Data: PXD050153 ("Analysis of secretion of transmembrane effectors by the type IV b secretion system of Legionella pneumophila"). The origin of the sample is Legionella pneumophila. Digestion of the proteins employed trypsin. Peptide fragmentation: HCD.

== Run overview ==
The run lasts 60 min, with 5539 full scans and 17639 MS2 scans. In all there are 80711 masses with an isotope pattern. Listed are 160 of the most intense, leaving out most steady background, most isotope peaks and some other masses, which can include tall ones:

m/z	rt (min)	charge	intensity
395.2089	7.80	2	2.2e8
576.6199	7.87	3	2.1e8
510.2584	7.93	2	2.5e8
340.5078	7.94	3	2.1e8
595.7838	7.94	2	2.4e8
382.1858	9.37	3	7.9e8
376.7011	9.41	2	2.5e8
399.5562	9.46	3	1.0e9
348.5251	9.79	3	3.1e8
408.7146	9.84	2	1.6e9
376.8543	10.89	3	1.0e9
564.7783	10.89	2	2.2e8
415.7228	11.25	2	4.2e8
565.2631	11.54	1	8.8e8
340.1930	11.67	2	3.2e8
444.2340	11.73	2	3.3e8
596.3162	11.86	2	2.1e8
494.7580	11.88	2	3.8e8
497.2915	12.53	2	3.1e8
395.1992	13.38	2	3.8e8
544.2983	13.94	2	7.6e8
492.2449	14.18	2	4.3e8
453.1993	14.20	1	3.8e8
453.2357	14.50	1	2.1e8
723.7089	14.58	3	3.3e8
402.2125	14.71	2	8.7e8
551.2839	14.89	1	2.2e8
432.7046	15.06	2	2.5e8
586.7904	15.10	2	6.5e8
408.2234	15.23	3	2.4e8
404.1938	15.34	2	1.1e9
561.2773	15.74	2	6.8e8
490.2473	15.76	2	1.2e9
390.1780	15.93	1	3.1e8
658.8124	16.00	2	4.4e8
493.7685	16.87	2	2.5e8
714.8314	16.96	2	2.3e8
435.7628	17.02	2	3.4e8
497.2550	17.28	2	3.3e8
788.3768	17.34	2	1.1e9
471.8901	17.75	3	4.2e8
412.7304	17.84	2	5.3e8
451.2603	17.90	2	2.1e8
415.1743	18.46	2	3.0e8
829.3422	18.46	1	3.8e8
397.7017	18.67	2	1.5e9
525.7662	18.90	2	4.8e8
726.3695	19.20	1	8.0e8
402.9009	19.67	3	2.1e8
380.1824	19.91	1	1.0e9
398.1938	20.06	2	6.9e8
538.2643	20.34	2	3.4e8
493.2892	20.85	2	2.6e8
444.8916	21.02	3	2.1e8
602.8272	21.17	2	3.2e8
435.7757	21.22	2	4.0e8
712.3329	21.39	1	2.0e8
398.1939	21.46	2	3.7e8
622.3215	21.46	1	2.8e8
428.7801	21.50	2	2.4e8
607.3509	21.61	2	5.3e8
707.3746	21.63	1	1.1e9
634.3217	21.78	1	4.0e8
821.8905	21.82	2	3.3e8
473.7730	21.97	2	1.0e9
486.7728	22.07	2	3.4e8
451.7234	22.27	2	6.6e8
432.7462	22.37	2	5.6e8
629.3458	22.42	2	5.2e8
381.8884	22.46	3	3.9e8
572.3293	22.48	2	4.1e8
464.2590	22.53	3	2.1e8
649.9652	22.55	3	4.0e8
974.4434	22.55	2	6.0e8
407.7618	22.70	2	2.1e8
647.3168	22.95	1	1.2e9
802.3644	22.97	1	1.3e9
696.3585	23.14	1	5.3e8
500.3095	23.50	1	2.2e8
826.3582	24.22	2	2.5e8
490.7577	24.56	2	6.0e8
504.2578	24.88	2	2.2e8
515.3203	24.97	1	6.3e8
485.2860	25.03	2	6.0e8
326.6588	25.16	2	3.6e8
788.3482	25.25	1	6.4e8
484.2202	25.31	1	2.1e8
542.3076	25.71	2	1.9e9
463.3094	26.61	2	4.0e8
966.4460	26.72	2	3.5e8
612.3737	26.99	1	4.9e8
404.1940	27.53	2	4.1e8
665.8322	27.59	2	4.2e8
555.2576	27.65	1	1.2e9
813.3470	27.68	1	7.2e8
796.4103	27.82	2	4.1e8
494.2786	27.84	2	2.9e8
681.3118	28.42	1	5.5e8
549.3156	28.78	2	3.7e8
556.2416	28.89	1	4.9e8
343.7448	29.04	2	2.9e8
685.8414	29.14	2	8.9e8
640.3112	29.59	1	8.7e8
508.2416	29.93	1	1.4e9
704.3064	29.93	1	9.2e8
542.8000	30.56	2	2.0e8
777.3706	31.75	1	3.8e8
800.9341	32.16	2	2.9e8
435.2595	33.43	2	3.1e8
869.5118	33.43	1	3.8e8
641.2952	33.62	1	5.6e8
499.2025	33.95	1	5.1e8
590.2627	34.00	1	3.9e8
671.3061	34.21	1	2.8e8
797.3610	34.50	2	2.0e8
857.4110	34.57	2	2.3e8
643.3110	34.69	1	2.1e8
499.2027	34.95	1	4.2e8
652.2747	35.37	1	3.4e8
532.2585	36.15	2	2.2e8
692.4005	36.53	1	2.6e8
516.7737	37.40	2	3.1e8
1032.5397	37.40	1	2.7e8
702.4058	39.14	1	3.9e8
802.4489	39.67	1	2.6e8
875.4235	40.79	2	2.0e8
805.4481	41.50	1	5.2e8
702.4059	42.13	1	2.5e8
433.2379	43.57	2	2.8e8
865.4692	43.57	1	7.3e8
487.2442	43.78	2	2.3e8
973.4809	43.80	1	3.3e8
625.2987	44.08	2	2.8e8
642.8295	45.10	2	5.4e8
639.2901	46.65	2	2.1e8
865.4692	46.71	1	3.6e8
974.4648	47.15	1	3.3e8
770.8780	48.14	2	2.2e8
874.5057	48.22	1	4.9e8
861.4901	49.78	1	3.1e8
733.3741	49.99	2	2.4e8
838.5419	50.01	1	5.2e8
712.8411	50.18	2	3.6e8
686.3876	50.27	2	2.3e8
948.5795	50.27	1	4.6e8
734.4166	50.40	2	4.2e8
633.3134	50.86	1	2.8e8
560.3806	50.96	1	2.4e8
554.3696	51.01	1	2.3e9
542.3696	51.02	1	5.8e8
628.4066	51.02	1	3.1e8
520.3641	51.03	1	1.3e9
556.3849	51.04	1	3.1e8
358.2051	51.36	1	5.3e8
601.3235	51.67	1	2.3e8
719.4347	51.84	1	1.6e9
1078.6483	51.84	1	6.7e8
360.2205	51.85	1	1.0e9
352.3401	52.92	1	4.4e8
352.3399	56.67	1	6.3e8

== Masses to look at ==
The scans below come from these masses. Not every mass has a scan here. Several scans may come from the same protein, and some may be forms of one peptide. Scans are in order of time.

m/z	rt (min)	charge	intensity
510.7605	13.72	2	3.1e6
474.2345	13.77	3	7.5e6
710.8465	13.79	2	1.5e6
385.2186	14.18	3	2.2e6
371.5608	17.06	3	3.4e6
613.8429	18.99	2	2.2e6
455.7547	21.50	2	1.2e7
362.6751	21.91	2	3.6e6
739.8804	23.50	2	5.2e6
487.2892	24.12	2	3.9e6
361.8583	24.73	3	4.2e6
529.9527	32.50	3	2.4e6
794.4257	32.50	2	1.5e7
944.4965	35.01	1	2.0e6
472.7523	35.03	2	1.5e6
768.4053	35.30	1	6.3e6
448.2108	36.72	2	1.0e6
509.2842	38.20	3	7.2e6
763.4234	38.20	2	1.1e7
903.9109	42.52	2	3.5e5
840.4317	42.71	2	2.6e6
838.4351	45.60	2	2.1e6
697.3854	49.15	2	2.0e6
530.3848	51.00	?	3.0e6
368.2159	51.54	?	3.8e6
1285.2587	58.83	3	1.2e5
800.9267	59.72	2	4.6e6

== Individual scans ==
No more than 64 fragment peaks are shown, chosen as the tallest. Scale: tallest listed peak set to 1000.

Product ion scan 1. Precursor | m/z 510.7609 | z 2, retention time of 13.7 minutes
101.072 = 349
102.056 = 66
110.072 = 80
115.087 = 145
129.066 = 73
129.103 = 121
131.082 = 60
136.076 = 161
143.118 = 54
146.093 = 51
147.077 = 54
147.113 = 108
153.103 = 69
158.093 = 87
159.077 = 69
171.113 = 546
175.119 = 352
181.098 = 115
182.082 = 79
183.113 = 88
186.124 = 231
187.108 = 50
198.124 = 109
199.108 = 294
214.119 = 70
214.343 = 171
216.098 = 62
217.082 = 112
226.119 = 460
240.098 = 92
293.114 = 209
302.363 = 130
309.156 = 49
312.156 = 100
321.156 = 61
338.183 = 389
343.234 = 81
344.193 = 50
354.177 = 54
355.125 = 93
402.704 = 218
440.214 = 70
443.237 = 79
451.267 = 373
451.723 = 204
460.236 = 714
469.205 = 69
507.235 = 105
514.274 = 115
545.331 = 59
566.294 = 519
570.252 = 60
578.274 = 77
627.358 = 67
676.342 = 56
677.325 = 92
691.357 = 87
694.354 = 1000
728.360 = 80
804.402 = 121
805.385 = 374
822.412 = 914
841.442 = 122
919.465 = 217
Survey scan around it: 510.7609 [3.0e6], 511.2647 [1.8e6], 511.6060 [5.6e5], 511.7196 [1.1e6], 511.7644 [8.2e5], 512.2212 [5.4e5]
Fragment annotation:
y1 +R: 175.119
y2 +Y: 338.183
y3 +I: 451.267
y4 +D: 566.294
y5 +Q: 694.354
y6 +Q: 822.412
y7 +P: 919.465
y7 2+: 460.236
b2 +TP: 199.108
b5 +QQD: 570.252
y1-NH3: 158.093
y2-NH3: 321.156
y5-H2O: 676.342
y5-NH3: 677.325
y6-H2O: 804.402
y6-NH3: 805.385
y6-H2O 2+: 402.704
y7-NH3 2+: 451.723
b2-H2O: 181.098
b3-H2O: 309.156
a2: 171.113
internal PQ-CO: 198.124
internal PQ: 226.119
internal PQQ: 354.177
internal PQQD: 469.205
Q immonium: 101.072
Y immonium: 136.076
Possible sequences:
#1 TPQQDIYR: 99%

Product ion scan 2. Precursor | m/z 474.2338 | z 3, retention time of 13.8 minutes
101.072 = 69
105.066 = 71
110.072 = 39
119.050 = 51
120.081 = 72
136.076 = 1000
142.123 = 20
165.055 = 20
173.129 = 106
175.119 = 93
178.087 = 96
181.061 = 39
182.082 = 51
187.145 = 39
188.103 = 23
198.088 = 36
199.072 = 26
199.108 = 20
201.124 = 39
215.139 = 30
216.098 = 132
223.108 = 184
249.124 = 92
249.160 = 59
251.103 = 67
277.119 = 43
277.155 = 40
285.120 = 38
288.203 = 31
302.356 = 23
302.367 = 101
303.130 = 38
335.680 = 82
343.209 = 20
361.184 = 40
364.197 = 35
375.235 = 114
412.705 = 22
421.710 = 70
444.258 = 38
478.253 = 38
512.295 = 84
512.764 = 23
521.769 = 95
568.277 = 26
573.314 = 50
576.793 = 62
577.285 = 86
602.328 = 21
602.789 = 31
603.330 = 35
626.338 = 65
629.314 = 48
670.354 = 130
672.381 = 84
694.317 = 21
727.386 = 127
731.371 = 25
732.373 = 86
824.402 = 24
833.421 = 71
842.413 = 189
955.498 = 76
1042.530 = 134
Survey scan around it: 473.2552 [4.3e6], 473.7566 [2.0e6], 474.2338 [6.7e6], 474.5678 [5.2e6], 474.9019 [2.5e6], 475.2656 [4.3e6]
Fragment annotation:
y1 +R: 175.119
y2 +L: 288.203
y3 +S: 375.235
y4 +H: 512.295
y5 +N: 626.338
y6 +T: 727.386
y6 2+: 364.197
y7 +D: 842.413
y7 2+: 421.710
y8 +L: 955.498
y8 2+: 478.253
y9 +S: 1042.530
y9 2+: 521.769
y11 2+ +SQ: 629.314
b2 +YS: 251.103
y7-H2O: 824.402
y7-H2O 2+: 412.705
y9-H2O 2+: 512.764
y10-H2O 2+: 576.793
y10-NH3 2+: 577.285
a2: 223.108
internal SL-CO: 173.129
internal SQ-CO: 188.103
internal SQ-H2O: 198.088
internal SL: 201.124
internal SQ: 216.098
internal SQS-H2O: 285.120
internal SQS: 303.130
Q immonium: 101.072
H immonium: 110.072
Y immonium: 136.076
Possible sequences:
#1 YSQSLDTNHSLR: 99%

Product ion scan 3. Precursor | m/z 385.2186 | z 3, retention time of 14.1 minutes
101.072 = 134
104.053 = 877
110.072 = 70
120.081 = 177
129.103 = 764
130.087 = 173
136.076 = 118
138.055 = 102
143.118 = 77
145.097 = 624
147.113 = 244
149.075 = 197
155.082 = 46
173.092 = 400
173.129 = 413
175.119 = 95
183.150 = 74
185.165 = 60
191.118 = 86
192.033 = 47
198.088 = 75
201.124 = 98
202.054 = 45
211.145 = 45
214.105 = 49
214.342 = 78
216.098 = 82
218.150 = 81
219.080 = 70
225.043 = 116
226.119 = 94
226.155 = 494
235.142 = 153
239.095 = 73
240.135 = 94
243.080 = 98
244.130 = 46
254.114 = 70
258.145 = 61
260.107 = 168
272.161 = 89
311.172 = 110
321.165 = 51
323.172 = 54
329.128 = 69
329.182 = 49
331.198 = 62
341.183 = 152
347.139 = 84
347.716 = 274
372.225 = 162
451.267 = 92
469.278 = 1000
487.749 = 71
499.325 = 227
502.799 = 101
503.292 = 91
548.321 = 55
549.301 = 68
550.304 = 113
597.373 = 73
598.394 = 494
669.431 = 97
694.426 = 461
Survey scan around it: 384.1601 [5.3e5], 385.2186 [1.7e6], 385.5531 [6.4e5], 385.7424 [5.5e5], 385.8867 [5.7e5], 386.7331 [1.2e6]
Fragment annotation:
y1 +K: 147.113
y3 +PQ: 372.225
y4 +P: 469.278
y4 2+: 235.142
y5 +K: 597.373
y6 +P: 694.426
y6 2+: 347.716
b2 +MQ: 260.107
b3 +S: 347.139
y1-H2O: 129.103
y1-NH3: 130.087
y2-NH3: 258.145
y4-H2O: 451.267
y9-H2O 2+: 502.799
y9-NH3 2+: 503.292
b2-NH3: 243.080
b3-H2O: 329.128
internal QSL-H2O: 311.172
internal PPQ: 323.172
internal QSL: 329.182
internal PKPPQ: 548.321
Q immonium: 101.072
M immonium: 104.053
Possible sequences:
#1 MQSLPKPPQK: 99%

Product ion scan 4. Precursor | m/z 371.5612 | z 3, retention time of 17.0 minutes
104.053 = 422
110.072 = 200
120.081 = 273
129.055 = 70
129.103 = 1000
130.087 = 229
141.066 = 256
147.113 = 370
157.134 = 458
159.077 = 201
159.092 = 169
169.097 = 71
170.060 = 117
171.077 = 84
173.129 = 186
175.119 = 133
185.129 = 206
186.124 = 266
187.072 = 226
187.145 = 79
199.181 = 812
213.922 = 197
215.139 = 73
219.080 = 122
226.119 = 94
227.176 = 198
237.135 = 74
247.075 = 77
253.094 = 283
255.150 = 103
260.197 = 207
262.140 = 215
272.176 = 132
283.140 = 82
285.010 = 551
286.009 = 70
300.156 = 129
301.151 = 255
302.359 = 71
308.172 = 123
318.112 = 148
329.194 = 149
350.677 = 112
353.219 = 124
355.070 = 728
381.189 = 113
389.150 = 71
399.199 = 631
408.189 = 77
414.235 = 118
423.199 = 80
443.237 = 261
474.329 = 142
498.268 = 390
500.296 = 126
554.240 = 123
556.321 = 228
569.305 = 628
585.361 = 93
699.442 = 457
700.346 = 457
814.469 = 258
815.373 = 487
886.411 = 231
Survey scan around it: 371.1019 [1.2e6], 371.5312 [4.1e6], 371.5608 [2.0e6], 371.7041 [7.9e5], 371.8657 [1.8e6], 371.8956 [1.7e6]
Fragment annotation:
y1 +K: 147.113
y2 +L: 260.197
y3 2+ +I: 187.145
y4 +T: 474.329
y6 +PQ: 699.442
y7 +D: 814.469
y9 2+ +GK: 500.296
b4: 414.235
y1-H2O: 129.103
y1-NH3: 130.087
y5-NH3: 585.361
Possible sequences:
#1 LGKDPQTILK: 90%

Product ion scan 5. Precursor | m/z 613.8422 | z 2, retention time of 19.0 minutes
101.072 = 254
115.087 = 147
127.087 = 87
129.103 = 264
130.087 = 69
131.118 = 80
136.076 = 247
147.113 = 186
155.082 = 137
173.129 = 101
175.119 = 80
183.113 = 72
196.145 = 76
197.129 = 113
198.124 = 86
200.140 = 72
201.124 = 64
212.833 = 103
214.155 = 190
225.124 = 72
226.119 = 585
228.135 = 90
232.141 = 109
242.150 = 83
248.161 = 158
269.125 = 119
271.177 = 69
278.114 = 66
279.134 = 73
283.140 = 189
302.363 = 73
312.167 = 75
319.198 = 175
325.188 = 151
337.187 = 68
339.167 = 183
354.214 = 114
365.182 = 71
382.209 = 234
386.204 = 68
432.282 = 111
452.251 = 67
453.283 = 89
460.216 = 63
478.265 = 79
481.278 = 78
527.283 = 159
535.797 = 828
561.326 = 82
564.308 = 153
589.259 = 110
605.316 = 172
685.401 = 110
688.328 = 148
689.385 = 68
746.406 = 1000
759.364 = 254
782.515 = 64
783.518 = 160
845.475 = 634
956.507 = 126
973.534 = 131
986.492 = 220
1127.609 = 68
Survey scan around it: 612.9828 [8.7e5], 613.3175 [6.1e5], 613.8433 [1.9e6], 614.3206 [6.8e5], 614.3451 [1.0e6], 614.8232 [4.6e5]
Fragment annotation:
y1 +K: 147.113
y2 +T: 248.161
y3 +A: 319.198
y4 +L: 432.282
y5 +E: 561.326
y6 +Q: 689.385
y7 +G: 746.406
y8 +V: 845.475
y9 +Q: 973.534
y10 2+ +P: 535.797
y11 +G: 1127.609
y11 2+: 564.308
b4: 382.209
b5 +V: 481.278
y1-NH3: 130.087
y9-NH3: 956.507
y9-H2O 2+: 478.265
y10-NH3 2+: 527.283
b4-NH3: 365.182
a2: 129.103
a4: 354.214
a5: 453.283
internal GP-CO: 127.087
internal GP: 155.082
internal PQ-CO: 198.124
internal QV-CO: 200.140
internal PQ: 226.119
internal QV: 228.135
internal GPQ: 283.140
internal PQV: 325.188
Q immonium: 101.072
Possible sequences:
#1 VGPQVGQELATK: 99%

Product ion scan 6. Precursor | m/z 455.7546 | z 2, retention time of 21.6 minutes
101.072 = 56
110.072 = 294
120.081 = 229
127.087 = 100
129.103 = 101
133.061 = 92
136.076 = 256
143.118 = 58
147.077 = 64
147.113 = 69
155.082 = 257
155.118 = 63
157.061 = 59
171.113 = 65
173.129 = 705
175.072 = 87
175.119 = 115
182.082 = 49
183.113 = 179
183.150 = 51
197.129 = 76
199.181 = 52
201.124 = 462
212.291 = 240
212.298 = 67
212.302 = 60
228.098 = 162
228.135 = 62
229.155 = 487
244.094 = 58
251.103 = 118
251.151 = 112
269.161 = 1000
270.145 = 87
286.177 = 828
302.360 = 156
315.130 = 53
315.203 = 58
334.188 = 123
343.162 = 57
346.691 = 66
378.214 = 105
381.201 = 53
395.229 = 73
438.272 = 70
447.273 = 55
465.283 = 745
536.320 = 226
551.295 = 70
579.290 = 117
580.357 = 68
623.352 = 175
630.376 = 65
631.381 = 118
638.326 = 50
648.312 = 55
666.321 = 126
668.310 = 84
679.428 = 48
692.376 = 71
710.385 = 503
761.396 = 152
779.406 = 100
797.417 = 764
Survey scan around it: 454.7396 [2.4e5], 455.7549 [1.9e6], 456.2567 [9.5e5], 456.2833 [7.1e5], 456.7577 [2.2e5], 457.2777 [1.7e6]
Fragment annotation:
y2 +HL: 269.161
y4 +PV: 465.283
y5 +A: 536.320
y6 +S: 623.352
y7 +S: 710.385
y8 +S: 797.417
b2 +IS: 201.124
b8: 779.406
y2-H2O: 251.151
y4-H2O: 447.273
y7-H2O: 692.376
y7-H2O 2+: 346.691
b2-H2O: 183.113
b3-H2O: 270.145
b8-H2O: 761.396
b8-H2O 2+: 381.201
a2: 173.129
internal SS-CO: 147.077
internal SS-H2O: 157.061
internal SS: 175.072
internal PV: 197.129
internal PVH: 334.188
internal SSAP: 343.162
H immonium: 110.072
Possible sequences:
#1 ISSSAPVHL: 99%

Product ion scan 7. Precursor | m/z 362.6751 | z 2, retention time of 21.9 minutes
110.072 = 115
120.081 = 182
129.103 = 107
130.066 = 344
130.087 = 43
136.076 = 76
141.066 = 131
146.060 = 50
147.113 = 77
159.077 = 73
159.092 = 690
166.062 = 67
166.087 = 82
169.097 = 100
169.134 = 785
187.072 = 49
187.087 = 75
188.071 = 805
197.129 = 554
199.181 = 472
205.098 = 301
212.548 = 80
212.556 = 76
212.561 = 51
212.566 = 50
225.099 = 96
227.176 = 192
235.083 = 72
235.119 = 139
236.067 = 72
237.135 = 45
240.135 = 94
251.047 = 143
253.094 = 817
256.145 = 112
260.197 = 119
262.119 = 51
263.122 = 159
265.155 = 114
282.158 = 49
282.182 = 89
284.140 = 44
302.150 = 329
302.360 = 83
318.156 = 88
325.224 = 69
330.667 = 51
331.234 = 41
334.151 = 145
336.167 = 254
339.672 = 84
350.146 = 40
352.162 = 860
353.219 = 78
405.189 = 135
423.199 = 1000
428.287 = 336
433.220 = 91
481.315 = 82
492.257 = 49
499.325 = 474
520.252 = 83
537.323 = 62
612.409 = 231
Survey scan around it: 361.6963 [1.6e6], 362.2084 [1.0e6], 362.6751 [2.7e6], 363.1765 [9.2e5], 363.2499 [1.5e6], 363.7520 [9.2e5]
Fragment annotation: nothing assigned
Possible sequences: no reliable match

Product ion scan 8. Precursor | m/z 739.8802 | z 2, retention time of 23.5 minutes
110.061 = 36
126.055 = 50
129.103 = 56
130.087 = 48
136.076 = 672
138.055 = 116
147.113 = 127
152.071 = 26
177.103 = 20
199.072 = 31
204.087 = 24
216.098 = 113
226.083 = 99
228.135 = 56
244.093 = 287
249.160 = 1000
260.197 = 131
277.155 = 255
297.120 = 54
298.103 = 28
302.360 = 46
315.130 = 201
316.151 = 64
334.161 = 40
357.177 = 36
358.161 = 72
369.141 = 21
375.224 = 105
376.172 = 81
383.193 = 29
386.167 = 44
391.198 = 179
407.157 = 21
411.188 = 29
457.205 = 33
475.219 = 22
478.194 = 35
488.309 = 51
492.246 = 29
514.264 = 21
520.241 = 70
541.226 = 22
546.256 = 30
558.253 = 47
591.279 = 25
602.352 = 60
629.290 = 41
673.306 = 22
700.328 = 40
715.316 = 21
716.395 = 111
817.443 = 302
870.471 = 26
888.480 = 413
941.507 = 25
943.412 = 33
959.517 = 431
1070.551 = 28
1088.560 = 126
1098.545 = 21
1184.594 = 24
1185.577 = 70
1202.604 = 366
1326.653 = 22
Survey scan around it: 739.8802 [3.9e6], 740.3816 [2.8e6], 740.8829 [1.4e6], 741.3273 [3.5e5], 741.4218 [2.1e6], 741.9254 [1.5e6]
Fragment annotation:
y1 +K: 147.113
y2 +I: 260.197
y3 +D: 375.224
y4 +L: 488.309
y5 +N: 602.352
y6 +N: 716.395
y7 +T: 817.443
y8 +A: 888.480
y9 +A: 959.517
y10 +E: 1088.560
y11 +N: 1202.604
b2 +YI: 277.155
b3 +N: 391.198
b4 +E: 520.241
b5 +A: 591.279
y1-H2O: 129.103
y1-NH3: 130.087
y8-H2O: 870.471
y9-H2O: 941.507
y10-H2O: 1070.551
y11-H2O: 1184.594
y11-NH3: 1185.577
a2: 249.160
a4: 492.246
internal TN: 216.098
internal NE-H2O: 226.083
internal IN: 228.135
internal NE: 244.093
internal NEA-H2O: 297.120
internal NEA: 315.130
internal INE: 357.177
internal NEAA: 386.167
internal NNLD: 457.205
Y immonium: 136.076
Possible sequences:
#1 YINEAATNNLDIK: 99%

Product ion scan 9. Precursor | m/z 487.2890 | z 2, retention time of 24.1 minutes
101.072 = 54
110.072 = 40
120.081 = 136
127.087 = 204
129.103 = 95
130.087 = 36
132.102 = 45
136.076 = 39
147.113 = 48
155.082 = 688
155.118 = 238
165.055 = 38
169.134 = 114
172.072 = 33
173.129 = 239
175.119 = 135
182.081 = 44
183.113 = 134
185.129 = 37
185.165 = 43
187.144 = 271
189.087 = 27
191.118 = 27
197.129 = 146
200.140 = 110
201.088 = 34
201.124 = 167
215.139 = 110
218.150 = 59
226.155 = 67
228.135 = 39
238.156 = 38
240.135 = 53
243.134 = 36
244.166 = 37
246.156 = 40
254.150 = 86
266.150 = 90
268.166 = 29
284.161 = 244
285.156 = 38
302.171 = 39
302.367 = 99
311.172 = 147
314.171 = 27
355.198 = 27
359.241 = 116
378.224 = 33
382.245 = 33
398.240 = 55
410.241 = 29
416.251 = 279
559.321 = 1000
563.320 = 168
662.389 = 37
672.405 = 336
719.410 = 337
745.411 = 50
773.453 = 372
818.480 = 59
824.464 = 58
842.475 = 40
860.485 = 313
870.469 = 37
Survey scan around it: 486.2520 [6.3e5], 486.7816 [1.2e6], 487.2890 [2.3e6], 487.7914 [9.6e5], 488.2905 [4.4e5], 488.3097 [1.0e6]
Fragment annotation:
y1 +R: 175.119
y2 +A: 246.156
y3 +I: 359.241
y5 +AE: 559.321
y6 +I: 672.405
y7 +T: 773.453
y8 +S: 860.485
b2 +LS: 201.124
b3 +T: 302.171
y7-H2O 2+: 378.224
y8-H2O: 842.475
b2-H2O: 183.113
b3-H2O: 284.161
a2: 173.129
internal IA: 185.129
internal TI-CO: 187.144
internal ST: 189.087
internal TI-H2O: 197.129
internal AE: 201.088
internal TI: 215.139
internal EI: 243.134
internal IAE: 314.171
Possible sequences:
#1 LSTIAEIAR: 99%

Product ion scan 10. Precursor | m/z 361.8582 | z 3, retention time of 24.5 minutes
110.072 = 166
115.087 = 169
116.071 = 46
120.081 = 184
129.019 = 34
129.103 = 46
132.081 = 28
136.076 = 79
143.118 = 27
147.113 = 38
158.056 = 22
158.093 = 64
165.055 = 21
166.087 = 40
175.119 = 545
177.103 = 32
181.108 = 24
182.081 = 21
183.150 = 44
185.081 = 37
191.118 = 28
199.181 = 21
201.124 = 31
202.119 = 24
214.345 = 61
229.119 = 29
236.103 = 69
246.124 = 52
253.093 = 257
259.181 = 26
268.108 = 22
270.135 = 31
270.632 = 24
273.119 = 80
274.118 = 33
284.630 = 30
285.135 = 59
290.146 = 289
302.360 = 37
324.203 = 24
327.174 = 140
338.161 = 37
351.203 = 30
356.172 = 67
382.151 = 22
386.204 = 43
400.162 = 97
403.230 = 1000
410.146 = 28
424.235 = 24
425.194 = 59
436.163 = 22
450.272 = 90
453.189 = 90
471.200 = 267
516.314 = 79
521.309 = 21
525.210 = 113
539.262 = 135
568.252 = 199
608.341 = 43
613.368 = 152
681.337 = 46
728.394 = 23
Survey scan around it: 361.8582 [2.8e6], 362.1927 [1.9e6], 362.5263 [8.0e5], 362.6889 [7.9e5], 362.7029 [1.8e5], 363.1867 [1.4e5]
Fragment annotation:
y1 +R: 175.119
y2 +D: 290.146
y3 +L: 403.230
y3 2+: 202.119
y4 +L: 516.314
y5 +P: 613.368
y6 +D: 728.394
b3 +AFH: 356.172
b4 +D: 471.200
b4 2+: 236.103
b5 +P: 568.252
b5 2+: 284.630
b6 +L: 681.337
y1-NH3: 158.093
y2-NH3: 273.119
y3-NH3: 386.204
b3-H2O: 338.161
b4-H2O: 453.189
a2: 191.118
internal LD-CO: 201.124
internal LD: 229.119
internal HD: 253.093
internal FH: 285.135
internal FHD: 400.162
H immonium: 110.072
F immonium: 120.081
Possible sequences:
#1 AFHDPLLDR: 99%

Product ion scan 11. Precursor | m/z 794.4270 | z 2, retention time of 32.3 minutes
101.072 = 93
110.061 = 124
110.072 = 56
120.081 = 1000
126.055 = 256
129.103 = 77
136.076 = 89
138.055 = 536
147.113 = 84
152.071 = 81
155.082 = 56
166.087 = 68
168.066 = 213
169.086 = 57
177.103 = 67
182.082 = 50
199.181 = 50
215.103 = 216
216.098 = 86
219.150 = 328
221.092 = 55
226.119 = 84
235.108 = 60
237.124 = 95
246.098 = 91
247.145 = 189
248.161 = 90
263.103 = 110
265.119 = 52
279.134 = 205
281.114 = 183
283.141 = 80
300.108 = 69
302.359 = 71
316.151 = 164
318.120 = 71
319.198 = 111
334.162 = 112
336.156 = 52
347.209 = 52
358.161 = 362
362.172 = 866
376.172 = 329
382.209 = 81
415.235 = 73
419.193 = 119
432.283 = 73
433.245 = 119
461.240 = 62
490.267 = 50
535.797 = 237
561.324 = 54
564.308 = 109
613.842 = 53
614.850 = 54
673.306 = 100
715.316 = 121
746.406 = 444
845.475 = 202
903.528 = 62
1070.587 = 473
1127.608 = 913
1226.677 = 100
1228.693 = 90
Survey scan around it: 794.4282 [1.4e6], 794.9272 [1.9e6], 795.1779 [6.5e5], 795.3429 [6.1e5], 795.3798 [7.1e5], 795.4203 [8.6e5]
Relative to scan 5, this peptide measures about 361.17 Da heavier. Shared peaks include scan 5's y3, y4, y5, y7, y8, y10 2+, y11 and y11 2+.
Fragment annotation:
y1 +K: 147.113
y2 +T: 248.161
y3 +A: 319.198
y4 +L: 432.283
y5 +E: 561.324
y7 +GQ: 746.406
y8 +V: 845.475
y10 +PQ: 1070.587
y10 2+: 535.797
y11 +G: 1127.608
y11 2+: 564.308
y12 +V: 1226.677
y12 2+: 613.842
b2 +VD: 215.103
b3 +F: 362.172
b4 +V: 461.240
y1-H2O: 129.103
a4: 433.245
internal GP: 155.082
internal FV-CO: 219.150
internal PQ: 226.119
internal DF-CO: 235.108
internal FV: 247.145
internal DF: 263.103
internal GPQ: 283.141
internal VGPQ: 382.209
internal DFVG: 419.193
Q immonium: 101.072
F immonium: 120.081
Possible sequences:
#1 VDFVGPQVGQELATK: 99%

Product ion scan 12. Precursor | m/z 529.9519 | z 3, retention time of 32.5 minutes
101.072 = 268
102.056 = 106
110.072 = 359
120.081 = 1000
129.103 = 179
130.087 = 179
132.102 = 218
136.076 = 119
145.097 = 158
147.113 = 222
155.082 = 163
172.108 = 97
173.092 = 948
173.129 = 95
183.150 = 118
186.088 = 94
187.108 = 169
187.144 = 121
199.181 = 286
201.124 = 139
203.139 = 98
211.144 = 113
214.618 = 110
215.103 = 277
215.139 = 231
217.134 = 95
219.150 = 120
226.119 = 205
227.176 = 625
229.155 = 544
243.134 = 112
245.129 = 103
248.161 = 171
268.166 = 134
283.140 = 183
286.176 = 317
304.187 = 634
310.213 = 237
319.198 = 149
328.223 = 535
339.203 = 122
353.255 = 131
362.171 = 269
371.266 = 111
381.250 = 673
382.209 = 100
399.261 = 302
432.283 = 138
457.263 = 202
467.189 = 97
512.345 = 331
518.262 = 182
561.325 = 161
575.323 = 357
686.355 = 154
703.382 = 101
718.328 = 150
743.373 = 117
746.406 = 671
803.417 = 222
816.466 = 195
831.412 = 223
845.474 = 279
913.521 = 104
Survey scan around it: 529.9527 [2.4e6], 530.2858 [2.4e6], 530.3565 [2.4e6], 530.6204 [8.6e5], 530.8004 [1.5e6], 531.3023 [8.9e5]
The same neutral mass as scan 11, in a different charge state and at about the same time. The peaks in common include that scan's b3, y1, y2, y3, y4, y5, y7 and y8.
Fragment annotation:
y1 +K: 147.113
y2 +T: 248.161
y3 +A: 319.198
y4 +L: 432.283
y5 +E: 561.325
y7 +GQ: 746.406
y8 +V: 845.474
b2 +VD: 215.103
b3 +F: 362.171
b5 +VG: 518.262
b7 +PQ: 743.373
y1-H2O: 129.103
y1-NH3: 130.087
a2: 187.108
internal LAT-H2O: 268.166
internal GPQ: 283.140
internal LAT: 286.176
internal VGPQ: 382.209
Q immonium: 101.072
E immonium: 102.056
F immonium: 120.081
Possible sequences:
#1 VDFVGPQVGQELATK: 99%

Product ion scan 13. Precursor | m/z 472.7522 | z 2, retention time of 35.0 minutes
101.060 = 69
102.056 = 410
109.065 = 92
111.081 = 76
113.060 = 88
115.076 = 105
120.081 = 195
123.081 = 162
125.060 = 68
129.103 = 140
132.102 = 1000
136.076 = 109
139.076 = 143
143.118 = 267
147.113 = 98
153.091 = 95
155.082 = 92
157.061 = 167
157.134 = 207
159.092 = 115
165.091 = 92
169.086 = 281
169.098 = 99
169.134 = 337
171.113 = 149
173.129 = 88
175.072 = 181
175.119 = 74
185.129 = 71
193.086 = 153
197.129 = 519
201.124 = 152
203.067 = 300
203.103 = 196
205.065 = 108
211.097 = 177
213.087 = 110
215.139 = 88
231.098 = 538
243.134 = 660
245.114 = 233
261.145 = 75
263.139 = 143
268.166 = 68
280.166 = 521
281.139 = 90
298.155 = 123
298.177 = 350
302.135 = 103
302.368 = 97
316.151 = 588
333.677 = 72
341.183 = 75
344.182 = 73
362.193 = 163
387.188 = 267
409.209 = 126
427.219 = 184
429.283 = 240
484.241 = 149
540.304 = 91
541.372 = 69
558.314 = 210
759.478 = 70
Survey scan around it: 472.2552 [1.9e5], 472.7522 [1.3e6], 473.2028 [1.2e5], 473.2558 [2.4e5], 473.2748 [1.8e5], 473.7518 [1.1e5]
Fragment annotation:
y1 +L: 132.102
y2 +E: 261.145
y3 +T: 362.193
y5 +PV: 558.314
b2 +SD: 203.067
b3 +L: 316.151
b4 +A: 387.188
b5 +P: 484.241
y2-H2O: 243.134
y3-H2O: 344.182
y5-H2O: 540.304
a2: 175.072
internal APV: 268.166
internal PVT-H2O: 280.166
internal PVT: 298.177
internal PVTE: 427.219
E immonium: 102.056
Possible sequences:
#1 SDLAPVTEL: 99%

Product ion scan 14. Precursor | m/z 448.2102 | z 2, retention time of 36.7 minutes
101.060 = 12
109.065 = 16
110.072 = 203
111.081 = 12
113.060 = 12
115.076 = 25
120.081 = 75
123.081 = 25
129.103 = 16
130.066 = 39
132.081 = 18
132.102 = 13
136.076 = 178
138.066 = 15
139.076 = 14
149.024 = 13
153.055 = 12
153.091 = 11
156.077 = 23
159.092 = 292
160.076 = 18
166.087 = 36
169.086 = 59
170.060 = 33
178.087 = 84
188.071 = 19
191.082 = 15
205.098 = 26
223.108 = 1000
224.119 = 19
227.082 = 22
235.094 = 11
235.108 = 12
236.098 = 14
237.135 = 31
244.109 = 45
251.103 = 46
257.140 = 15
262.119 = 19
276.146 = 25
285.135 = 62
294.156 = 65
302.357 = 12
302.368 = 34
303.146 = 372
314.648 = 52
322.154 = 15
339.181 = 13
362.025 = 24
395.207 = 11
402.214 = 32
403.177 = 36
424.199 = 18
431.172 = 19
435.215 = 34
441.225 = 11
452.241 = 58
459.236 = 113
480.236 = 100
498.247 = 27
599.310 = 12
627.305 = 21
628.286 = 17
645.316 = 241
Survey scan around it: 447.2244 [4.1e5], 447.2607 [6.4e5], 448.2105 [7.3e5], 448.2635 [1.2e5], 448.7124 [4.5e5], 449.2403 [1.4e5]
Fragment annotation:
y1 +F: 166.087
y2 +H: 303.146
y3 +V: 402.214
y4 +G: 459.236
y5 +W: 645.316
b2 +SY: 251.103
y2-H2O: 285.135
y4-H2O: 441.225
a2: 223.108
internal VH: 237.135
internal WG: 244.109
internal GVH: 294.156
internal WGVH: 480.236
H immonium: 110.072
F immonium: 120.081
Y immonium: 136.076
W immonium: 159.092
Possible sequences:
#1 SYWGVHF: 98%

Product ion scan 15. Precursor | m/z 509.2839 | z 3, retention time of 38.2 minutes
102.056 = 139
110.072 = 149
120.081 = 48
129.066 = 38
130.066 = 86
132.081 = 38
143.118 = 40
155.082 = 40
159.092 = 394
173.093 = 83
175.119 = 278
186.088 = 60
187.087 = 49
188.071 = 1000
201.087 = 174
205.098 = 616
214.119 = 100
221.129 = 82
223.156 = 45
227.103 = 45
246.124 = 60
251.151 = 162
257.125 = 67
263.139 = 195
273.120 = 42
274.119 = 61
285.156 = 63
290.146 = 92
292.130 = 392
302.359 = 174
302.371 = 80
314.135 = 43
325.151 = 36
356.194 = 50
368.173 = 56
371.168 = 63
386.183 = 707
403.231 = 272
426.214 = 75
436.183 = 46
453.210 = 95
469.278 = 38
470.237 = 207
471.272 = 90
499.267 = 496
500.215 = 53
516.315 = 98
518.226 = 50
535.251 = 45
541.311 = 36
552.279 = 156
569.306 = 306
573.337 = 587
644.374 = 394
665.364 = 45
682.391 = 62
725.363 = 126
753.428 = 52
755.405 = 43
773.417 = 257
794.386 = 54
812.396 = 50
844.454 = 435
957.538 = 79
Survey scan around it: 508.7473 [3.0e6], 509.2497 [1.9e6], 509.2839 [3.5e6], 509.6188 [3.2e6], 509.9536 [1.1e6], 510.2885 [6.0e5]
Fragment annotation:
y1 +R: 175.119
y2 +D: 290.146
y3 +I: 403.231
y4 +L: 516.315
y5 +G: 573.337
y6 +A: 644.374
y7 +E: 773.417
y8 +A: 844.454
y9 +I: 957.538
b2 +VN: 214.119
b3 +A: 285.156
b5 +GQ: 470.237
b6 +V: 569.306
b7 +I: 682.391
b8 +A: 753.428
y2-NH3: 273.120
y7-H2O: 755.405
b4-NH3: 325.151
b5-NH3: 453.210
b6-NH3: 552.279
b7-NH3: 665.364
a6: 541.311
internal AGQ: 257.125
internal AGQV: 356.194
internal NAGQ: 371.168
E immonium: 102.056
Possible sequences:
#1 VNAGQVIAEAGLIDR: 99%

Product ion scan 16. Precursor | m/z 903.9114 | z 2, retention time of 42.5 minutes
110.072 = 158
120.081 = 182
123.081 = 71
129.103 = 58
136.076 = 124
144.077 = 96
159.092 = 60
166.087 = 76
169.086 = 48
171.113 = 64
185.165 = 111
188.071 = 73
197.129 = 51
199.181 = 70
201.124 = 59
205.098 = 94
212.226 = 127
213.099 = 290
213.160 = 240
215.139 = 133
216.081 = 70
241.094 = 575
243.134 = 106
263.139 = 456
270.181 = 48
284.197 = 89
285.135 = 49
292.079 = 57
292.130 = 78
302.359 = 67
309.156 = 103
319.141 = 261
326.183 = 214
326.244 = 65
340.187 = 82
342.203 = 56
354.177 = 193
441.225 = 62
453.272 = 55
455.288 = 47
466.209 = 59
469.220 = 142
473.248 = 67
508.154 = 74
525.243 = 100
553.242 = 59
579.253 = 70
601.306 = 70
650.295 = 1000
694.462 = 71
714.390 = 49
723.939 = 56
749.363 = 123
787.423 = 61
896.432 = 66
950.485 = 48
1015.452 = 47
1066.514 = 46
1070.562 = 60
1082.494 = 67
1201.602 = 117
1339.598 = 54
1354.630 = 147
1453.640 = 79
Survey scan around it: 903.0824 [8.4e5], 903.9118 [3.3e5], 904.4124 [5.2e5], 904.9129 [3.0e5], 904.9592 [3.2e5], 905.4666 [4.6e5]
Fragment annotation: nothing assigned
Possible sequences: no peptide assigned

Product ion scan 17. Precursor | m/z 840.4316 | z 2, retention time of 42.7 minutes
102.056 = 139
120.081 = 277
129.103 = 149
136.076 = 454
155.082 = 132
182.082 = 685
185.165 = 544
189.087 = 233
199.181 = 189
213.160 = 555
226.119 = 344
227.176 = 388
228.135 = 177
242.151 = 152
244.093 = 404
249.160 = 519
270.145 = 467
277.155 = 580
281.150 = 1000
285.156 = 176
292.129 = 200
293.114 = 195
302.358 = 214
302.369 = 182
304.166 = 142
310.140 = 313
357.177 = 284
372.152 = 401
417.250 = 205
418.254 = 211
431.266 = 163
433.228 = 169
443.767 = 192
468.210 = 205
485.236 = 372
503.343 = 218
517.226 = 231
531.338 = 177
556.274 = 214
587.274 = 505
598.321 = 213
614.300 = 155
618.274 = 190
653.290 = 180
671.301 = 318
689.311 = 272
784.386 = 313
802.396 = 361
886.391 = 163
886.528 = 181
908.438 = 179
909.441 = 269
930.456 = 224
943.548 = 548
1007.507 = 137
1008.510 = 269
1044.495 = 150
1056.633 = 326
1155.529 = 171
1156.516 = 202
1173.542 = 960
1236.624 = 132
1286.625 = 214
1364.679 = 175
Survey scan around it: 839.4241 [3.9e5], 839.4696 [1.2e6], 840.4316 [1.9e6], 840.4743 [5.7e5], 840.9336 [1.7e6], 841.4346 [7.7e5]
Fragment annotation:
y1 +Y: 182.082
y2 +V: 281.150
b2 +ST: 189.087
b5 +VND: 517.226
b6 +T: 618.274
b7 +A: 689.311
b8 +I: 802.396
b9 +Q: 930.456
b10 +N: 1044.495
b11 +E: 1173.542
b12 +I: 1286.625
b3-H2O: 270.145
b7-H2O: 671.301
b8-H2O: 784.386
b11-H2O: 1155.529
b11-NH3: 1156.516
internal NEI: 357.177
internal QNE: 372.152
internal IQNE: 485.236
E immonium: 102.056
Y immonium: 136.076
Possible sequences:
#1 STVNDTAIQNEILVY: 99%

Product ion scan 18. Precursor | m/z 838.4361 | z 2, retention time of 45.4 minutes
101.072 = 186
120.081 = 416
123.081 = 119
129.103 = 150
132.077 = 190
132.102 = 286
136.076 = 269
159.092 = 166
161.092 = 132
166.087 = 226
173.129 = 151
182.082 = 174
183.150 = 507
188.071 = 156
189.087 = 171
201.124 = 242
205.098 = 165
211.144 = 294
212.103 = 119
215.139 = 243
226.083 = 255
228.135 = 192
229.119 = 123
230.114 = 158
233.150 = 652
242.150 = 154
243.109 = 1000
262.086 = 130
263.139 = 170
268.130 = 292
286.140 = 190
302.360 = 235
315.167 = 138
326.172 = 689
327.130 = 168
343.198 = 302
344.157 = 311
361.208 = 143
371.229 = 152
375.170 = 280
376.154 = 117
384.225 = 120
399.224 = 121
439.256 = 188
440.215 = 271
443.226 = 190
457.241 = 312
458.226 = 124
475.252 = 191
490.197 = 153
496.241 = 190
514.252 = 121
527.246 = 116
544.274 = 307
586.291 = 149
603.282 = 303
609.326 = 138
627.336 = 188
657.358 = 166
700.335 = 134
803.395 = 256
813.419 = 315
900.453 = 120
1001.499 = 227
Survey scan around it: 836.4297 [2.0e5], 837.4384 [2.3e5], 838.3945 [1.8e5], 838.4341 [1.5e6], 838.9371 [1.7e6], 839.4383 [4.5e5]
Fragment annotation:
y1 +L: 132.102
y2 +T: 233.150
y3 +Q: 361.208
y4 +N: 475.252
b2 +TS: 189.087
b3 +P: 286.140
b4 +I: 399.224
b5 +D: 514.252
b6 +I: 627.336
b9 +M(ox)NI: 1001.499
y2-H2O: 215.139
y3-H2O: 343.198
y4-H2O: 457.241
y4-NH3: 458.226
y6-H2O: 657.358
b3-H2O: 268.130
b5-H2O: 496.241
b6-H2O: 609.326
a2: 161.092
a4: 371.229
internal NIS: 315.167
internal PID: 326.172
internal NQT: 344.157
internal IM(ox)N: 375.170
internal DIM(ox): 376.154
internal PIDI: 439.256
internal SINQ: 443.226
internal DIM(ox)N: 490.197
internal PIDIM(ox): 586.291
internal PIDIM(ox)N: 700.335
Q immonium: 101.072
Possible sequences:
#1 TSPIDIM(ox)NISINQTL: 99%

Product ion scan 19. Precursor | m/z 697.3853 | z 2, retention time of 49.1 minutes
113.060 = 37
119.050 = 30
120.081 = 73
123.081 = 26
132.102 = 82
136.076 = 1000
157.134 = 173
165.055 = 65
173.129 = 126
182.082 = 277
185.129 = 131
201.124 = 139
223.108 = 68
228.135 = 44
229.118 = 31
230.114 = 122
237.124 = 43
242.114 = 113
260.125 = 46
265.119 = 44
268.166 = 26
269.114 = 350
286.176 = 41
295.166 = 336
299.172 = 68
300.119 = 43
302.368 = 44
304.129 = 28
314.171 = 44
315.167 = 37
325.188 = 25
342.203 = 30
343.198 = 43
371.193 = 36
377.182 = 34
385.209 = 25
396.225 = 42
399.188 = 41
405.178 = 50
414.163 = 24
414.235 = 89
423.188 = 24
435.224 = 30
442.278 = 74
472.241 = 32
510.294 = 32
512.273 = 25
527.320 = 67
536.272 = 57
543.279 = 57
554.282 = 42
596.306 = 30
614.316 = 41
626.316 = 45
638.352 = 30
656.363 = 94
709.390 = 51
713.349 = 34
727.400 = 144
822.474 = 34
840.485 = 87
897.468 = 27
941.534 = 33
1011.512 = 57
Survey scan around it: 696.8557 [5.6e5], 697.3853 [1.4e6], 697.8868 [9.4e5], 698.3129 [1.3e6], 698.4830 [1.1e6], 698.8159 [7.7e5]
Fragment annotation:
y1 +L: 132.102
y2 +Y: 295.166
y5 +TGT: 554.282
b2 +AI: 185.129
b3 +T: 286.176
b4 +Q: 414.235
b5 +I: 527.320
b6 +E: 656.363
b7 +A: 727.400
b8 +I: 840.485
b9 +T: 941.534
y4-H2O: 435.224
y5-H2O: 536.272
b3-H2O: 268.166
b4-H2O: 396.225
b5-NH3: 510.294
b6-H2O: 638.352
b7-H2O: 709.390
b8-H2O: 822.474
a2: 157.134
internal TQ: 230.114
internal TY-CO: 237.124
internal TGT-H2O: 242.114
internal TGT: 260.125
internal TY: 265.119
internal IEA: 314.171
internal ITQ-H2O: 325.188
internal ITQ: 343.198
internal QIE: 371.193
internal TGTY: 423.188
internal TQIE: 472.241
Y immonium: 136.076
Possible sequences:
#1 AITQIEAITGTYL: 99%

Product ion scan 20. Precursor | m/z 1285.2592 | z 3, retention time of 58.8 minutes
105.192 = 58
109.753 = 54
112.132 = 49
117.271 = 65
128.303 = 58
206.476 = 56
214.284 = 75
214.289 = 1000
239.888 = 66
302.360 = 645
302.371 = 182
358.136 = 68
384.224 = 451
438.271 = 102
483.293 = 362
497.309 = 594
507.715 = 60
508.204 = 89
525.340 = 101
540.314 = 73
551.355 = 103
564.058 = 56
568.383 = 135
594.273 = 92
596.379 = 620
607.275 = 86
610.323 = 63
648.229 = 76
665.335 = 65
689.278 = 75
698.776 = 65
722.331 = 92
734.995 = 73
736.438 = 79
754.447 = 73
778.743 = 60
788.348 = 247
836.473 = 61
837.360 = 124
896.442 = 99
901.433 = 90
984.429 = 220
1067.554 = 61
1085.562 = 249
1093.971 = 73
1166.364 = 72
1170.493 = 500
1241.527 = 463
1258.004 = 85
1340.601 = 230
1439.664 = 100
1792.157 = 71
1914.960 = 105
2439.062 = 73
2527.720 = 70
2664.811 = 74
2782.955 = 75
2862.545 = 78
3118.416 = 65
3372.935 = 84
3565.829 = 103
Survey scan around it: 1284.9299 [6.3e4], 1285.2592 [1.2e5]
Fragment annotation: nothing assigned
Possible sequences: none found

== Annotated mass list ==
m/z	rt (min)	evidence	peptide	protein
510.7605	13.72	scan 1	TPQQDIYR	TolC family protein (A0AAN5T2M9)
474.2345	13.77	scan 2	YSQSLDTNHSLR	Multidrug efflux MFS outer membrane protein (RND family) (Q5ZXR9)
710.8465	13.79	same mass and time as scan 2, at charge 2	YSQSLDTNHSLR	Multidrug efflux MFS outer membrane protein (RND family) (Q5ZXR9)
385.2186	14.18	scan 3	MQSLPKPPQK	Multidrug efflux MFS outer membrane protein (RND family) (Q5ZXR9)
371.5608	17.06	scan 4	LGKDPQTILK	Multidrug efflux MFS outer membrane protein (RND family) (Q5ZXR9)
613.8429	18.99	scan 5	VGPQVGQELATK	secF
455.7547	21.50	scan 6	ISSSAPVHL	Multidrug efflux MFS outer membrane protein (RND family) (Q5ZXR9)
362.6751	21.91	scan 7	unlabelled	-
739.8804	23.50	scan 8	YINEAATNNLDIK	Multidrug efflux MFS outer membrane protein (RND family) (Q5ZXR9)
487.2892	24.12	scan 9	LSTIAEIAR	Multidrug efflux MFS outer membrane protein (RND family) (Q5ZXR9)
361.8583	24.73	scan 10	AFHDPLLDR	Multidrug efflux MFS outer membrane protein (RND family) (Q5ZXR9)
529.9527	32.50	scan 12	VDFVGPQVGQELATK	secF
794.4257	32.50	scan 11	VDFVGPQVGQELATK	secF
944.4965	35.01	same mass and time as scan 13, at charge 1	SDLAPVTEL	nlpD
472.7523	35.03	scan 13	SDLAPVTEL	nlpD
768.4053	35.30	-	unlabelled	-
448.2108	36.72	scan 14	SYWGVHF	nlpD
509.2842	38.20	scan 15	VNAGQVIAEAGLIDR	nlpD
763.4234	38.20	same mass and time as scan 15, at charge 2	VNAGQVIAEAGLIDR	nlpD
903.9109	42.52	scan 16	unlabelled	-
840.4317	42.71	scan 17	STVNDTAIQNEILVY	CAP domain-containing protein (A0A378K2B5)
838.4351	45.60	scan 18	TSPIDIM(ox)NISINQTL	secF
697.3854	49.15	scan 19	AITQIEAITGTYL	TolC family protein (A0AAN5T2M9)
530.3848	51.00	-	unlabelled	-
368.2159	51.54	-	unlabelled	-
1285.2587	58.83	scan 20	unlabelled	-
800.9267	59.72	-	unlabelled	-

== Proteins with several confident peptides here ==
- Scans 1 and 19: 2 peptides of TolC family protein (JBJ86_13830, A0AAN5T2M9). These scans cover residues 176-183 and 407-419 of its 419 residues.
- Scans 2, 3, 4, 6, 8, 9 and 10: 7 peptides of Multidrug efflux MFS outer membrane protein (RND family) (lpg0662, Q5ZXR9). These scans cover residues 43-51, 56-77, 176-184, 259-268, 273-282 and 400-411 of its 479 residues.
- Scans 5, 11, 12 and 18: 3 peptides of Protein-export membrane protein SecF (secF, Q5ZU08). These scans cover residues 118-132 and 218-232 of its 305 residues.
- Scans 13, 14 and 15: 3 peptides of Novel lipoprotein homolog (nlpD, Q9S4T2). These scans cover residues 25-33 and 208-229 of its 247 residues.